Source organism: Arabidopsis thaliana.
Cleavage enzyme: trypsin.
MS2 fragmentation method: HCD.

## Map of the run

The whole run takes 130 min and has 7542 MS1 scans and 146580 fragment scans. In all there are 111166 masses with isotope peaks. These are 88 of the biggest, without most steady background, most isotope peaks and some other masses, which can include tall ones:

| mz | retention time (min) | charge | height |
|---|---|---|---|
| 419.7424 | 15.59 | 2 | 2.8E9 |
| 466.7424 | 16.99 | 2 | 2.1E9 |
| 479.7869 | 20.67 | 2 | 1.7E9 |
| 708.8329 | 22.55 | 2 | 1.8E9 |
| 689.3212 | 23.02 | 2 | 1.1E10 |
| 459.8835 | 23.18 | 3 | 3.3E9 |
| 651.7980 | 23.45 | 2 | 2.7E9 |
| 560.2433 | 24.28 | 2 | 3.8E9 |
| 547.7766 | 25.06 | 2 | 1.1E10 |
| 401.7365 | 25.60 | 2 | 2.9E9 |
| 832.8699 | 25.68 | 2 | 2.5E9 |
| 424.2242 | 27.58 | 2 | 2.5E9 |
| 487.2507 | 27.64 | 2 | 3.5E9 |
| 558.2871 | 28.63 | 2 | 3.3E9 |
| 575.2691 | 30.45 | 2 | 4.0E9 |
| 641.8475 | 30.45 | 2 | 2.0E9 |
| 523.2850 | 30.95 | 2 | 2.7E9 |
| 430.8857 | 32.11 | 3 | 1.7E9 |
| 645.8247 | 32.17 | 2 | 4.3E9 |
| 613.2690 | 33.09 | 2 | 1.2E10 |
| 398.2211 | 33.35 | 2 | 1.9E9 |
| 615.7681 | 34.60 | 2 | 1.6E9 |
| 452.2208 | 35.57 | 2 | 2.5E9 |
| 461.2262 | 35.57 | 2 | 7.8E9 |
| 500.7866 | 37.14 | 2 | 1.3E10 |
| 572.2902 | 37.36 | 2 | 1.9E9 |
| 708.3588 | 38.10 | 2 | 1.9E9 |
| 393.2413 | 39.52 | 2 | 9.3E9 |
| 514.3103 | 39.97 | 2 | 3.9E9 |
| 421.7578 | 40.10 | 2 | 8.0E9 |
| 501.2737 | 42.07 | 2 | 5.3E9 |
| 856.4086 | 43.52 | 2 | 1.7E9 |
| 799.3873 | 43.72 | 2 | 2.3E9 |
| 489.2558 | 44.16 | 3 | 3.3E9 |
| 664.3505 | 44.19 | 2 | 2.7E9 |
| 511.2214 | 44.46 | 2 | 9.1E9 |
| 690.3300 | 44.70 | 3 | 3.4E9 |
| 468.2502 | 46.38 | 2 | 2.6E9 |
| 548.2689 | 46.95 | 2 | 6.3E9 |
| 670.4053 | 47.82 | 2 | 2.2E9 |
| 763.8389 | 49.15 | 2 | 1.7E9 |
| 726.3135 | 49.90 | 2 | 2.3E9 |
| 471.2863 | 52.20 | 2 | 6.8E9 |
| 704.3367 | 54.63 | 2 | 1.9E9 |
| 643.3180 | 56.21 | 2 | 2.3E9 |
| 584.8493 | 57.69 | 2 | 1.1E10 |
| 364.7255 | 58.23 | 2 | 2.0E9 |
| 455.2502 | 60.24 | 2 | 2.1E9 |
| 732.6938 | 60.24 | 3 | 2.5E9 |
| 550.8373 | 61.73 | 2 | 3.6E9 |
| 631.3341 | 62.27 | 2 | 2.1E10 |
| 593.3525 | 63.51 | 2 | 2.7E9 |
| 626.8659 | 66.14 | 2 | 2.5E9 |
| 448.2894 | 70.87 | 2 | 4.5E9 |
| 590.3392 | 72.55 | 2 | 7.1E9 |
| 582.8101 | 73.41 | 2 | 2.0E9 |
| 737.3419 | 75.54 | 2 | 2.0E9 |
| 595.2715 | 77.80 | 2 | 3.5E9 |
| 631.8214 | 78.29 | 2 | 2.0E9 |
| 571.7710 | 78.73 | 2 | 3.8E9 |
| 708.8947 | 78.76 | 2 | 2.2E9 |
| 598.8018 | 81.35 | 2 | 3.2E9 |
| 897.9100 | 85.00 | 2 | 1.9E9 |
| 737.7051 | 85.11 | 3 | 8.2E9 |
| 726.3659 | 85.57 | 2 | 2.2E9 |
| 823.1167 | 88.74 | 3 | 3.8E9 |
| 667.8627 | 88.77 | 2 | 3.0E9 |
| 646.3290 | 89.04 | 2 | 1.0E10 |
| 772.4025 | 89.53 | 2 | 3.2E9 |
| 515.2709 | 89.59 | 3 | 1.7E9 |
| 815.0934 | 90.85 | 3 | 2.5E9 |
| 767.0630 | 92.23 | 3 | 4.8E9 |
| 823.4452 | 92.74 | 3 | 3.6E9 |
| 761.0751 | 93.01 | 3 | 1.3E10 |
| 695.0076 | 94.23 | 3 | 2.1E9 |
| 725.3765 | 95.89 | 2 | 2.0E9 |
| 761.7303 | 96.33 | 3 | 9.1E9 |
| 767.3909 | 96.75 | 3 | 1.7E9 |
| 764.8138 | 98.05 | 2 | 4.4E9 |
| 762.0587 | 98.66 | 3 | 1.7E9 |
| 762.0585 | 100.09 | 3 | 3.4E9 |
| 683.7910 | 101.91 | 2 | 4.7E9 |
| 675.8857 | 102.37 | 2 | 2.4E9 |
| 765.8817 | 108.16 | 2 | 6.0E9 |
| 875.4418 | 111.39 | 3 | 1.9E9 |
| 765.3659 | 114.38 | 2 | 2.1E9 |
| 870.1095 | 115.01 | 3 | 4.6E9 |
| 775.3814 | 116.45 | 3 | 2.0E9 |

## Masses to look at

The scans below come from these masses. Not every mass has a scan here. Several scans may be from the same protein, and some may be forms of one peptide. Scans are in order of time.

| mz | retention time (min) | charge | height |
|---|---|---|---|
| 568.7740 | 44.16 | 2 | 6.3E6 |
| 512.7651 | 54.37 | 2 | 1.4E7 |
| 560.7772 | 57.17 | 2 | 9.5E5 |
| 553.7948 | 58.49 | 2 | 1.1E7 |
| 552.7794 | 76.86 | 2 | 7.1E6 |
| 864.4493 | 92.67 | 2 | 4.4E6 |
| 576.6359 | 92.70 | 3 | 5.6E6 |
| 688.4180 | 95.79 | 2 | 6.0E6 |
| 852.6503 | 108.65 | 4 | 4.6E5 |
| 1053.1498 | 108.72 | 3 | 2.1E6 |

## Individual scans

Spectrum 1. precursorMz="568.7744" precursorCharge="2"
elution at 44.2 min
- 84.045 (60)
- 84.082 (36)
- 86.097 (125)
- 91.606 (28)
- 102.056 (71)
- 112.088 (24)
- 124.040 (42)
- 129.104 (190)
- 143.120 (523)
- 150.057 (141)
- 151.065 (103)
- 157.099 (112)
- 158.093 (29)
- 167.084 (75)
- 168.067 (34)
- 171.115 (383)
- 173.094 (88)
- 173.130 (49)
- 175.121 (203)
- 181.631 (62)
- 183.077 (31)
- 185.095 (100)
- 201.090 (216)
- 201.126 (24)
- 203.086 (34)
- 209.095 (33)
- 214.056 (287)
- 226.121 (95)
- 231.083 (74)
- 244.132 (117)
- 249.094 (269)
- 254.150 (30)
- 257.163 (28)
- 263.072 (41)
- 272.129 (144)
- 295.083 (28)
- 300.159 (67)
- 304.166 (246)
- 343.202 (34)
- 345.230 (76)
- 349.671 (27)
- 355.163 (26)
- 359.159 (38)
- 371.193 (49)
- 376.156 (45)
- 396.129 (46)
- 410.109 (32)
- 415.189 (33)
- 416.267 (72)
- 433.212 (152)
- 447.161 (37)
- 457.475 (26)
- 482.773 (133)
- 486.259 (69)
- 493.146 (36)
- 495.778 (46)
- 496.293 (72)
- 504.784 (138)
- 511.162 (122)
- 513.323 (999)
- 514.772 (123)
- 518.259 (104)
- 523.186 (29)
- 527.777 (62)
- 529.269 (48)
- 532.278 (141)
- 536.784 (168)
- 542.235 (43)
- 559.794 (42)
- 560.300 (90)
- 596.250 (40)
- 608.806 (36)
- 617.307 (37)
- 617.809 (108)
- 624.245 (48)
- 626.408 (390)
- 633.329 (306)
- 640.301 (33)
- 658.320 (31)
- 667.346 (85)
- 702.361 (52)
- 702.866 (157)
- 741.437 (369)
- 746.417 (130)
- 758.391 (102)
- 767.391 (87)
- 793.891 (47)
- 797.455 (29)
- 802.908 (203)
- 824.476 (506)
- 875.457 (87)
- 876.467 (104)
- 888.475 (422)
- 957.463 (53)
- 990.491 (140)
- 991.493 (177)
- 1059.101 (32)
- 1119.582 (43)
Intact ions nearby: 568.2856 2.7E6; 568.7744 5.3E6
Peak assignments: 513.323 y5 | 824.476 y8-CH4SO | 888.475 y8 | 626.408 y6 | 741.437 y7 | 249.094 b2 | 175.121 y1 | 536.784 precursor-CH4SO++ | 86.097 imm. L/I | 511.162 b4 | 518.259 y9++ | 185.095 b2-CH4SO | 226.121 int PAG | 345.230 y3 | 231.083 b2-H2O | 416.267 y4 | 496.293 y5-NH3 | 486.259 y9-CH4SO++ | 624.245 b5 | 396.129 b3 | 376.156 int M[+15.9949]DL | 596.250 a5 | 447.161 b4-CH4SO | 493.146 b4-H2O | 410.109 int M[+15.9949]M[+15.9949]D | 158.093 y1-NH3 | 257.163 y5++ | 112.088 imm. R-NH3
Sequence: TM[+15.9949]M[+15.9949]DLPAGLR (99%)
Probable co-eluting peptide: VAEAVDKDELTVEER [z=3] - 171.115 b2 | 300.159 b3 | 304.166 y2 | 433.212 y3 | 532.278 y4 | 633.329 y5 | 746.417 y6 | 875.457 y7 | 957.463 b9 | 990.491 y8

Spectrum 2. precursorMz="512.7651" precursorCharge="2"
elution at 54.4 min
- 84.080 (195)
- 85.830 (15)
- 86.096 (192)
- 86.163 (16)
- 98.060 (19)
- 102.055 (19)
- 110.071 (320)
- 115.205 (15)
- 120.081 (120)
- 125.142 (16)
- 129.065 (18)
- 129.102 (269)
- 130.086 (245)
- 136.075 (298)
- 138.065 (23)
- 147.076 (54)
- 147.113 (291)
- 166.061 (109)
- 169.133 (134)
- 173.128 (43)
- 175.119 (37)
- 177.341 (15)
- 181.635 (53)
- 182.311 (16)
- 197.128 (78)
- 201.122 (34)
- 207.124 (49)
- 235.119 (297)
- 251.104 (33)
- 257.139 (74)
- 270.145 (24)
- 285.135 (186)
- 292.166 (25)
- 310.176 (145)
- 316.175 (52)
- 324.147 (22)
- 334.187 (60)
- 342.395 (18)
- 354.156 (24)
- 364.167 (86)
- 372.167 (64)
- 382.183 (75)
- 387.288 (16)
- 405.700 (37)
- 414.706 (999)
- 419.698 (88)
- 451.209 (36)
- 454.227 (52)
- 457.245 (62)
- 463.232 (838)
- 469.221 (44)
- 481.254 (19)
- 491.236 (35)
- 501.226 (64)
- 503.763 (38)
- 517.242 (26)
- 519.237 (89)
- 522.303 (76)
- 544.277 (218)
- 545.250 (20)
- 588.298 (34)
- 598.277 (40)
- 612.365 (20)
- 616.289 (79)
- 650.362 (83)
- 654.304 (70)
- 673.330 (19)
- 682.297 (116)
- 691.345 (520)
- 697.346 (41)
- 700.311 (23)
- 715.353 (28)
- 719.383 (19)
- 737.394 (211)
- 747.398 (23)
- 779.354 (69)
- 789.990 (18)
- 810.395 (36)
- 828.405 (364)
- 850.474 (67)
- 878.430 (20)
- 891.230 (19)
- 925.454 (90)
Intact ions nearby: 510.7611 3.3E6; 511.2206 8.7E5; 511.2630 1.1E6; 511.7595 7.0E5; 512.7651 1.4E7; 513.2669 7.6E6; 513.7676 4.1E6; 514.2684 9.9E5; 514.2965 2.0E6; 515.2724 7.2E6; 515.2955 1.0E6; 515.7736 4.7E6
Peak assignments: 414.706 y6++ | 463.232 y7++ | 691.345 y5 | 828.405 y6 | 110.071 imm. H | 136.075 imm. Y | 235.119 int PH | 147.113 y1 | 129.102 y1-H2O | 130.086 y1-NH3 | 544.277 y4 | 84.080 imm. K-NH3 | 285.135 int HF | 310.176 y2 | 169.133 a2 | 120.081 imm. F | 925.454 y7 | 519.237 int HFSF | 616.289 int PHFSF | 197.128 b2 | 257.139 int HF-CO | 779.354 int PHFSFY | 372.167 int HFS | 457.245 y3 | 334.187 b3 | 454.227 y7-H2O++ | 316.175 b3-H2O | 207.124 int PH-CO | 469.221 int PHFS | 697.346 b6-H2O | 503.763 precursor-H2O++ | 405.700 y6-H2O++ | 810.395 y6-H2O | 715.353 b6 | 292.166 y2-H2O | 354.156 int HFS-H2O | 481.254 b4 | 673.330 y5-H2O
Sequence: VPHFSFYK (99%)

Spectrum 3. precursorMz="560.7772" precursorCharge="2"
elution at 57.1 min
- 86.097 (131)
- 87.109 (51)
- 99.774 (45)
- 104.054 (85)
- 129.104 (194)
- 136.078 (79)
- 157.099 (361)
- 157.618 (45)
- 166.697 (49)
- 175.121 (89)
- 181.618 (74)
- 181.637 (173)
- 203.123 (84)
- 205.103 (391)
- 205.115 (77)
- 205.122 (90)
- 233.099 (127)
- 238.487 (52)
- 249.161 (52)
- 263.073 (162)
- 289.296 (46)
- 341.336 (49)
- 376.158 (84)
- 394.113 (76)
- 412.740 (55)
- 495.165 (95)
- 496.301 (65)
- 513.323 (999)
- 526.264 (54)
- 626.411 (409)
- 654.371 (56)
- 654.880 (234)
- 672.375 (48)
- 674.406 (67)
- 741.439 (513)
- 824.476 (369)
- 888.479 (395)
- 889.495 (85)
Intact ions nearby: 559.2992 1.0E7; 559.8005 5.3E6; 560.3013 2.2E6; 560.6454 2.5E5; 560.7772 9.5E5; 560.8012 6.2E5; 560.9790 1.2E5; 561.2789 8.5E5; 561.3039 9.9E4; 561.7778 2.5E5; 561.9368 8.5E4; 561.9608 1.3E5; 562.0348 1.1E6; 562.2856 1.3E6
Against scan 1, the neutral mass is about 15.99 Da lighter. Shared peaks include scan 1's y1, y5, y6, y7 and y8. Shifted by that mass: scan 1's b2 to 233.099, b4 to 495.165.
Peak assignments: 513.323 y5 | 741.439 y7 | 626.411 y6 | 888.479 y8 | 205.103 a2 | 824.476 y8-CH4SO | 86.097 imm. L/I | 233.099 b2 | 495.165 b4 | 175.121 y1 | 104.054 imm. M | 376.158 int M[+15.9949]DL | 394.113 int MM[+15.9949]D | 496.301 y5-NH3
Sequence: TMM[+15.9949]DLPAGLR (99%)

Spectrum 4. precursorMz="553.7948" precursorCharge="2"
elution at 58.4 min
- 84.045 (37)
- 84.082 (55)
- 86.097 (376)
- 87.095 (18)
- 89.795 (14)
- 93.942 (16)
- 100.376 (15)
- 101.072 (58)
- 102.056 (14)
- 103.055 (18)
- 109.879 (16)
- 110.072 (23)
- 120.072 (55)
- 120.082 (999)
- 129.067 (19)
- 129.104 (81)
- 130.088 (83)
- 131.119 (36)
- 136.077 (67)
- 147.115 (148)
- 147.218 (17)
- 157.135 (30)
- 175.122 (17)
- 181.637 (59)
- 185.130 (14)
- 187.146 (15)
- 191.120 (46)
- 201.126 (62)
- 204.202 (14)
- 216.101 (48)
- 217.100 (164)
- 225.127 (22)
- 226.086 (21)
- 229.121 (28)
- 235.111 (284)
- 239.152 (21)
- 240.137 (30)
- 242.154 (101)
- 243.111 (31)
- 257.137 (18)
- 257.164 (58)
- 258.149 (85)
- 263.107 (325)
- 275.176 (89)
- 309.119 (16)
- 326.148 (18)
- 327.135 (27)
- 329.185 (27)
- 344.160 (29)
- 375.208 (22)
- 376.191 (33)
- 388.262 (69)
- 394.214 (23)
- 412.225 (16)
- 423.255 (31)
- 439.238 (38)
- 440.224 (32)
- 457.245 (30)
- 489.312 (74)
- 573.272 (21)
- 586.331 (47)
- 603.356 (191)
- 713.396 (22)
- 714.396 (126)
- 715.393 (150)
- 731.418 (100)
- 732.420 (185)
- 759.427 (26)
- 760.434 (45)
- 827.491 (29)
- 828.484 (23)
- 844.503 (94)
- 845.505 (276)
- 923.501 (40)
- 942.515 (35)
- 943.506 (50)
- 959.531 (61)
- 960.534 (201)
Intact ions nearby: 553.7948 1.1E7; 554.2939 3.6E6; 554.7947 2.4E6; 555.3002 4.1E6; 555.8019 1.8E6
Peak assignments: 120.082 imm. F | 86.097 imm. L/I | 263.107 b2 | 235.111 a2 | 603.356 y5 | 147.115 y1 | 714.396 y6-NH3 | 242.154 int LQ | 731.418 y6 | 844.503 y7 | 275.176 y2 | 258.149 y2-NH3 | 130.088 y1-NH3 | 129.104 y1-H2O | 489.312 y4 | 388.262 y3 | 201.126 int DL-CO | 959.531 y8 | 257.164 y2-H2O | 101.072 imm. Q | 84.082 imm. K-NH3 | 216.101 int NT | 586.331 y5-NH3 | 84.045 imm. Q-NH3 | 376.191 b3 | 243.111 int QN | 457.245 int LQNT | 344.160 int QNT | 229.121 int DL | 329.185 int NTL
Sequence: FDLQNTLQK (99%)

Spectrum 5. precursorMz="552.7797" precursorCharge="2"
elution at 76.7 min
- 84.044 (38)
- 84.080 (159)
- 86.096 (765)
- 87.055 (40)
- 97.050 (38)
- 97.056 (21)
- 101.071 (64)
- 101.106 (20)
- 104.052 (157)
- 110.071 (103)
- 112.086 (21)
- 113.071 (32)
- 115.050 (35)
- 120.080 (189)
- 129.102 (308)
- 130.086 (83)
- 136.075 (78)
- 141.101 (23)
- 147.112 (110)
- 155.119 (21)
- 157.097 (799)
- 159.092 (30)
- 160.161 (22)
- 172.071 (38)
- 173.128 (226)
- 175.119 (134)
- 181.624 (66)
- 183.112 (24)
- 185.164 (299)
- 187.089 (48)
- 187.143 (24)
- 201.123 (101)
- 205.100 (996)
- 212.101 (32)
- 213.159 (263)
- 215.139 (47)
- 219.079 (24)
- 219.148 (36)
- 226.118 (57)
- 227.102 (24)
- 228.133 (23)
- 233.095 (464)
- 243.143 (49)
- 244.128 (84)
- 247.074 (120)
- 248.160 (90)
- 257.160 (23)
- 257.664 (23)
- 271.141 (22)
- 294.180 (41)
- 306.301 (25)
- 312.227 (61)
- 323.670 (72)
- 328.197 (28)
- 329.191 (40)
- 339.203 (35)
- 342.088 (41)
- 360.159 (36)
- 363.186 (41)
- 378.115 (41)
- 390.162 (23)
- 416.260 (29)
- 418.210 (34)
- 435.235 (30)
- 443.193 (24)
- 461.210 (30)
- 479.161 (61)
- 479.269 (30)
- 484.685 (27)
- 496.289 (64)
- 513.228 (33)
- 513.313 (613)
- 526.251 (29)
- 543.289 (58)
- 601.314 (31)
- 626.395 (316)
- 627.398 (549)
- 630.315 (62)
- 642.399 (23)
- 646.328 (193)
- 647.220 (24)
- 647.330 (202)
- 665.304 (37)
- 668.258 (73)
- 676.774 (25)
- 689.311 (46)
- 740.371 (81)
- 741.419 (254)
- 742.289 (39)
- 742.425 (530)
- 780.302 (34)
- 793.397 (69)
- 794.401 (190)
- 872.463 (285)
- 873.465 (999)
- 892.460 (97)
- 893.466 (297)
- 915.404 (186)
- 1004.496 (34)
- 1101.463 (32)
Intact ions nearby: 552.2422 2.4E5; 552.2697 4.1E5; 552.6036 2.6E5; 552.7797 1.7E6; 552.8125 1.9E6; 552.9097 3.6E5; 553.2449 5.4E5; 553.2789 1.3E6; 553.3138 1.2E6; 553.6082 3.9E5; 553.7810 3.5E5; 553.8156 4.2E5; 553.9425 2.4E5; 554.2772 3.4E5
Compared with scan 3, the neutral mass is about 15.99 Da lighter. Recurring here: that scan's b2, y1 and y5. Shifted by that mass: scan 3's b4 to 479.161.
Peak assignments: 205.100 a2 | 86.096 imm. L/I | 513.313 y5 | 233.095 b2 | 626.395 y6 | 872.463 y8 | 741.419 y7 | 104.052 imm. M | 175.119 y1 | 496.289 y5-NH3 | 479.161 b4 | 226.118 int PAG | 378.115 int MMD | 360.159 int MDL | 339.203 int LPAG | 416.260 y4 | 328.197 y3-NH3 | 257.160 y5++ | 112.086 imm. R-NH3
Sequence: TMMDLPAGLR (99%)
Probable co-eluting peptide: LVVFPNPYR [z=2] - 213.159 b2 | 312.227 b3 | 435.235 y3 | 646.328 y5 | 793.397 y6 | 892.460 y7

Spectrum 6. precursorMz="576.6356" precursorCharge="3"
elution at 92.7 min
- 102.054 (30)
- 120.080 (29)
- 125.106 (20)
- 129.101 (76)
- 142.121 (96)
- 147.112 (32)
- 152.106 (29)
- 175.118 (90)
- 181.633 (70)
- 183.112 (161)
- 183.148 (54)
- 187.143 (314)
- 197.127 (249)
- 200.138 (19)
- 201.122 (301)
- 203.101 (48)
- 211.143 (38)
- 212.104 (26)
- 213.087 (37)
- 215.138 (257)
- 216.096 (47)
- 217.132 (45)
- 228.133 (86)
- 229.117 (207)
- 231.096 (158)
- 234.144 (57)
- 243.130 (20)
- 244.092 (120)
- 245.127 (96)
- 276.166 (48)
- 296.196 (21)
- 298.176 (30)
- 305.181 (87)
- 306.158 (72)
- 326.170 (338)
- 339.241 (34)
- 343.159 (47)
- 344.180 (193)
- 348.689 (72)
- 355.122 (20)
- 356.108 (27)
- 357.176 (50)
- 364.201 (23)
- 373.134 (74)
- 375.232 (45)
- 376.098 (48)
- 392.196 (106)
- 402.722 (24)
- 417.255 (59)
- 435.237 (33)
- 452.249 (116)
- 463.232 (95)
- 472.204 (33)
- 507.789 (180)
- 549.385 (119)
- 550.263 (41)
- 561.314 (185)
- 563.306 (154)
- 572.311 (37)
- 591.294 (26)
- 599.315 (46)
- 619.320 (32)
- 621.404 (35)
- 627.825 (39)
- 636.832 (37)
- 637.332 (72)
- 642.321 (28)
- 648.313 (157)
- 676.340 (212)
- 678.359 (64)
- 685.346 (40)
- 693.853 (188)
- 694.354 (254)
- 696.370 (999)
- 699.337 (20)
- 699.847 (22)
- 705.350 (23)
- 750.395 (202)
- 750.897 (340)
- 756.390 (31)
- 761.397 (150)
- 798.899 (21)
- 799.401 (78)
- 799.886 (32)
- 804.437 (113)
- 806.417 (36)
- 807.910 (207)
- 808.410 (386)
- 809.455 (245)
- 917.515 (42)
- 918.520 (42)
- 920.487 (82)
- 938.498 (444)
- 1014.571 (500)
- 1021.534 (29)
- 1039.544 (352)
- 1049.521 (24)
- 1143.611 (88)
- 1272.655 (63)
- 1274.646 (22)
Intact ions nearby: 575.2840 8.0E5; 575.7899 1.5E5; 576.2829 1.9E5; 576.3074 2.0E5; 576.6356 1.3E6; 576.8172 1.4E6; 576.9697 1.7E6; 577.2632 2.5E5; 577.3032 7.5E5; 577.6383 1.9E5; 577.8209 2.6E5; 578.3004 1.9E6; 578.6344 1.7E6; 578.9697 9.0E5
Peak assignments: 1014.571 y8 | 808.410 y13++ isotope | 750.897 y12++ isotope | 201.122 a2 | 694.354 y11++ isotope | 676.340 y5 | 229.117 b2 | 807.910 y13++ | 750.395 y12++ | 693.853 y11++ | 561.314 y4 | 507.789 y8++ | 563.306 y9-H2O++ | 804.437 y6 | 175.118 y1 | 1143.611 y9 | 799.401 y13-NH3++ | 373.134 int NEE | 1272.655 y10 | 357.176 int LNE | 276.166 y2 | 343.159 int DLN | 375.232 y3 | 918.520 y7 isotope | 917.515 y7 | 685.346 y11-NH3++ | 627.825 y10-H2O++ | 572.311 y9++ | 636.832 y10++ | 339.241 int PLK | 472.204 int DLNE | 102.054 imm. E | 402.722 y6++ | 798.899 y13-H2O++ | 355.122 int NEE-H2O
Sequence: LDLNEEPLKDWVTR (99%)

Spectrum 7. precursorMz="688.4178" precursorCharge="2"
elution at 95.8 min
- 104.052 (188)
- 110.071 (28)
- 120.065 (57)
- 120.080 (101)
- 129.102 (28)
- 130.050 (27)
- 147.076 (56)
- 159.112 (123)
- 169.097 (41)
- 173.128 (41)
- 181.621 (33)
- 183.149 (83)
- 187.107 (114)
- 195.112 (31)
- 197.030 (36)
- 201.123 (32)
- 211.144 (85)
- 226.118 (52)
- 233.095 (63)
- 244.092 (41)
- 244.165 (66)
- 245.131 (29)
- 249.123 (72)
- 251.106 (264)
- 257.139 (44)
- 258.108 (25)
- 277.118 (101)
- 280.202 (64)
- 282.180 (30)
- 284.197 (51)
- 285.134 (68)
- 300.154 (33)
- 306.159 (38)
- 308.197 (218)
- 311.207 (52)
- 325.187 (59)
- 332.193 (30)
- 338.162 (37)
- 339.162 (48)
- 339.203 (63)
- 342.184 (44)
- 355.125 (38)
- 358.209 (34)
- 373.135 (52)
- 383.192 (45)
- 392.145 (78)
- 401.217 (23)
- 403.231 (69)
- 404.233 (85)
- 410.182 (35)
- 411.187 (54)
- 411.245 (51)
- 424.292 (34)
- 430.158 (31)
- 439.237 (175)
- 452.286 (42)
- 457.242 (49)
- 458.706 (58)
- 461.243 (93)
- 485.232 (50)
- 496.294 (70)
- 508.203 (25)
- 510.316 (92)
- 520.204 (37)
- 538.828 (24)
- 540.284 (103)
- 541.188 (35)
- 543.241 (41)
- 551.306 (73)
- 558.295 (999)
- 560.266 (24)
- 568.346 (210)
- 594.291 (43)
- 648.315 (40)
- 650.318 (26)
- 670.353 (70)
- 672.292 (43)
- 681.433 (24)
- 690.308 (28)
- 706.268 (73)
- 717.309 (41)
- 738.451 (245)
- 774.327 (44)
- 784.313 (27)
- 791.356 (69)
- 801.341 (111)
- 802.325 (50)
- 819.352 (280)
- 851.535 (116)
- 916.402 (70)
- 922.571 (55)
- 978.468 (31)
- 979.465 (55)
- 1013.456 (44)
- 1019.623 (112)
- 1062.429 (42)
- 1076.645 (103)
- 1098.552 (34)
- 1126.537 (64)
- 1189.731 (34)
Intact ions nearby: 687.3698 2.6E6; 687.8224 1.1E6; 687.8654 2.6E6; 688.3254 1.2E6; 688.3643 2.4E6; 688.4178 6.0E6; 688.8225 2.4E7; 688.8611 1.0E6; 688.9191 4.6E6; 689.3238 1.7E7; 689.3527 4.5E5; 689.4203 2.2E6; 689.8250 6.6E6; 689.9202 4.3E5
Peak assignments: 738.451 y7 | 568.346 y5 | 159.112 a2 | 851.535 y8 | 187.107 b2 | 1019.623 y10 | 1076.645 y11 | 510.316 y10++ | 244.165 y2 | 339.203 b4-H2O | 922.571 y9 | 169.097 b2-H2O | 1189.731 y12 | 358.209 y3 | 282.180 b3-H2O | 129.102 y1-H2O | 538.828 y11++ | 681.433 y6
Sequence: SVLGPALGLPLNPK (99%)

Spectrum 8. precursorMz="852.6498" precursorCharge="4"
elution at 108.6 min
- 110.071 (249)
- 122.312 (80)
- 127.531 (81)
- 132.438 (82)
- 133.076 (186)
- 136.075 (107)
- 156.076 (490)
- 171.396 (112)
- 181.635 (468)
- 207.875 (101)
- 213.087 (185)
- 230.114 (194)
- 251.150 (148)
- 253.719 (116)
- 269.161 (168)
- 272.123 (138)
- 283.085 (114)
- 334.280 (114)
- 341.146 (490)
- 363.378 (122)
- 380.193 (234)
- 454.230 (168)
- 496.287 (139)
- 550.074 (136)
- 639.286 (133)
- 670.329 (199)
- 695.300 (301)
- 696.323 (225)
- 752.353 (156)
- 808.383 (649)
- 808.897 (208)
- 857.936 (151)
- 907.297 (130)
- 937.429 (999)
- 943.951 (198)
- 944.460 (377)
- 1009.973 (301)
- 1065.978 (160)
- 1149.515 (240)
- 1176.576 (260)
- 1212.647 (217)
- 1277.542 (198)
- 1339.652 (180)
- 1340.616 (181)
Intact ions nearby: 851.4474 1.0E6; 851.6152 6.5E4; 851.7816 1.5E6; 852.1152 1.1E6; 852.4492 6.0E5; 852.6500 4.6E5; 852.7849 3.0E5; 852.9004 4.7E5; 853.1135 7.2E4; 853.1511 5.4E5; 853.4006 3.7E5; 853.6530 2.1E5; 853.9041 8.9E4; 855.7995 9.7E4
Peak assignments: 937.429 b8 | 808.383 b7 | 156.076 y1 | 341.146 int PDQ | 944.460 y17++ isotope | 695.300 b6 | 1176.576 y11 | 110.071 imm. H | 1149.515 b10 | 380.193 b3 | 670.329 y12++ | 943.951 y17++ | 213.087 int PD | 1339.652 y12 | 269.161 y2 | 454.230 int PDQL | 752.353 b13-H2O++ | 857.936 y15++ | 251.150 b2 | 496.287 y4 | 272.123 int GDV | 639.286 b11++ | 136.075 imm. Y
Sequence: IHEEEGIEPDQLMGDVLYYGDNHSAVVQLH (90%)

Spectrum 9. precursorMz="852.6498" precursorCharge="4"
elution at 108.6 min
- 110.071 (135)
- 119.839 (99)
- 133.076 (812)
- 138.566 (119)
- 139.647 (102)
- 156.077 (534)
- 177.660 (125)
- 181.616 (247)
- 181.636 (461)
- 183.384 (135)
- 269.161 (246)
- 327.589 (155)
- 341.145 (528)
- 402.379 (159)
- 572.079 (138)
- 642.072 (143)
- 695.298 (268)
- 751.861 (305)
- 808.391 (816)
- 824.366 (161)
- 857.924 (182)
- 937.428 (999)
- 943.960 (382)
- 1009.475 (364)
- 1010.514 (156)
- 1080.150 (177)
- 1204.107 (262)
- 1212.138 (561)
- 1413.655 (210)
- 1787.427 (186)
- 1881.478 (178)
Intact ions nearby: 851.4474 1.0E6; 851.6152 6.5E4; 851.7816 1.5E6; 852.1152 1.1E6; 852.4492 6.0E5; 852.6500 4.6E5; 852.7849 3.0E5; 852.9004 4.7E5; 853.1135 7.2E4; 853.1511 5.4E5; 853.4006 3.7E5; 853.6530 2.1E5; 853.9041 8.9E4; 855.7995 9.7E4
The same precursor as scan 8 and at about the same time. Recurring here: that scan's b6, b7, b8, y1, y2, y15++ and y17++.
Peak assignments: 937.428 b8 | 808.391 b7 | 156.077 y1 | 341.145 int PDQ | 943.960 y17++ | 1009.475 y18++ | 751.861 y13++ | 695.298 b6 | 269.161 y2 | 857.924 y15++ | 110.071 imm. H
Sequence: IHEEEGIEPDQLMGDVLYYGDNHSAVVQLH (90%)

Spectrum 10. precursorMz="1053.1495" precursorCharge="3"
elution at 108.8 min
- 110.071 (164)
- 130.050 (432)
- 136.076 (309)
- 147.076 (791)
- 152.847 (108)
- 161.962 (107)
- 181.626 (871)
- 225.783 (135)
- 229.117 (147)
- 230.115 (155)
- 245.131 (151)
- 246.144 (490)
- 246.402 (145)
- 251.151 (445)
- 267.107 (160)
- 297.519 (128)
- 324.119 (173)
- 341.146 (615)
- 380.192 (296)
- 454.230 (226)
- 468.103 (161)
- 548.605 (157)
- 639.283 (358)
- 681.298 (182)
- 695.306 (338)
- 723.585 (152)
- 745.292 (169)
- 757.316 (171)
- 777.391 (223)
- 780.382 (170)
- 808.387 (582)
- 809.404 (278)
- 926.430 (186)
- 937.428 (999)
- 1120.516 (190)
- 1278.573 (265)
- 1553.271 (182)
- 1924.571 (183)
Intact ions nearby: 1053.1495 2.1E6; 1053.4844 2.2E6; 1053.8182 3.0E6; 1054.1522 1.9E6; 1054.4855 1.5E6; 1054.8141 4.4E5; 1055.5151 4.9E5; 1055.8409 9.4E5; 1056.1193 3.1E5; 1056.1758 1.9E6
Compared with scan 8, the neutral mass is about 250.14 Da lighter. The peaks in common include scan 8's b2, b3, b6, b7, b8 and b11++. Shifted by that mass: that scan's y4 to 246.144 (y2 here), y11 to 926.430 (y9 here).
Peak assignments: 937.428 b8 | 147.076 y1 | 341.146 int PDQ | 808.387 b7 | 246.144 y2 | 251.151 b2 | 130.050 y1-NH3 | 639.283 b11++ | 695.306 b6 | 136.076 imm. Y | 380.192 b3 | 454.230 int PDQL | 926.430 y9 | 780.382 a7 | 110.071 imm. H | 267.107 int HE | 245.131 int LM | 229.117 y2-NH3
Sequence: IHEEEGIEPDQLMGDVLYYGDNHSAVVQ (90%)

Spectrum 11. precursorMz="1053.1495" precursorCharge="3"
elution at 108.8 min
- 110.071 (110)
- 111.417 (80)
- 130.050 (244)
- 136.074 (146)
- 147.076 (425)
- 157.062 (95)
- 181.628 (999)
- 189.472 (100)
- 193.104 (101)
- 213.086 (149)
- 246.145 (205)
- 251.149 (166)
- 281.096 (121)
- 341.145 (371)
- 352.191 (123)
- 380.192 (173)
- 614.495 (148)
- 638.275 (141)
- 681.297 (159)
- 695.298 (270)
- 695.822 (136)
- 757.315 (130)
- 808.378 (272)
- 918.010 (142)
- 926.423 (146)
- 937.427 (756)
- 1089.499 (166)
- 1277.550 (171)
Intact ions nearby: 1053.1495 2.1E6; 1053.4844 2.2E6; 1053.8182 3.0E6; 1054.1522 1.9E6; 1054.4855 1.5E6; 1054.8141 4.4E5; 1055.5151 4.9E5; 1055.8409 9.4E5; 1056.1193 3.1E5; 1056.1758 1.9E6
Same precursor as scan 10 and at about the same time. Recurring here: that scan's b2, b3, b6, b7, b8, y1, y2 and y9.
Peak assignments: 937.427 b8 | 147.076 y1 | 341.145 int PDQ | 808.378 b7 | 695.298 b6 | 130.050 y1-NH3 | 246.145 y2 | 380.192 b3 | 1277.550 b11 | 251.149 b2 | 1089.499 y10 | 213.086 int PD | 926.423 y9 | 136.074 imm. Y | 638.275 b5 | 695.822 b12++ | 352.191 a3 | 110.071 imm. H
Sequence: IHEEEGIEPDQLMGDVLYYGDNHSAVVQ (90%)

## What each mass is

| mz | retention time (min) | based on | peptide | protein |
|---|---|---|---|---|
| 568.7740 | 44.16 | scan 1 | TM[+15.9949]M[+15.9949]DLPAGLR | Protein RETICULATA-RELATED 1, chloroplastic (A0A654G4D5) |
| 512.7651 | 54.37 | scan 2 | VPHFSFYK | CDSP32 |
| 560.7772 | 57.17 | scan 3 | TMM[+15.9949]DLPAGLR | Protein RETICULATA-RELATED 1, chloroplastic (A0A654G4D5) |
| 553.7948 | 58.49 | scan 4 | FDLQNTLQK | Protein RETICULATA-RELATED 1, chloroplastic (A0A654G4D5) |
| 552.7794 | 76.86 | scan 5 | TMMDLPAGLR | Protein RETICULATA-RELATED 1, chloroplastic (A0A654G4D5) |
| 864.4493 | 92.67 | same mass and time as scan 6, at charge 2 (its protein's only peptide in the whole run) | LDLNEEPLKDWVTR | At1g28150 (rests on one peptide) |
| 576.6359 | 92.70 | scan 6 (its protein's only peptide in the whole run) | LDLNEEPLKDWVTR | At1g28150 (rests on one peptide) |
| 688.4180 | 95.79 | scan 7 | SVLGPALGLPLNPK | GSTT1 (or a close relative) |
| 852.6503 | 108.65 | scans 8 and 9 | IHEEEGIEPDQLMGDVLYYGDNHSAVVQLH | CDSP32 |
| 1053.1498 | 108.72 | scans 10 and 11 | IHEEEGIEPDQLMGDVLYYGDNHSAVVQ | CDSP32 |

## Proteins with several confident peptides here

- Scans 1, 3, 4 and 5: 2 peptides of Protein RETICULATA-RELATED 1, chloroplastic (AN1_LOCUS23219, A0A654G4D5). These scans cover residues 187-196 and 311-319 of its 521 residues.
- Scans 2, 8, 9, 10 and 11: 3 peptides of Thioredoxin-like protein CDSP32, chloroplastic (CDSP32, Q9SGS4). These scans cover residues 150-157 and 162-191 of its 302 residues.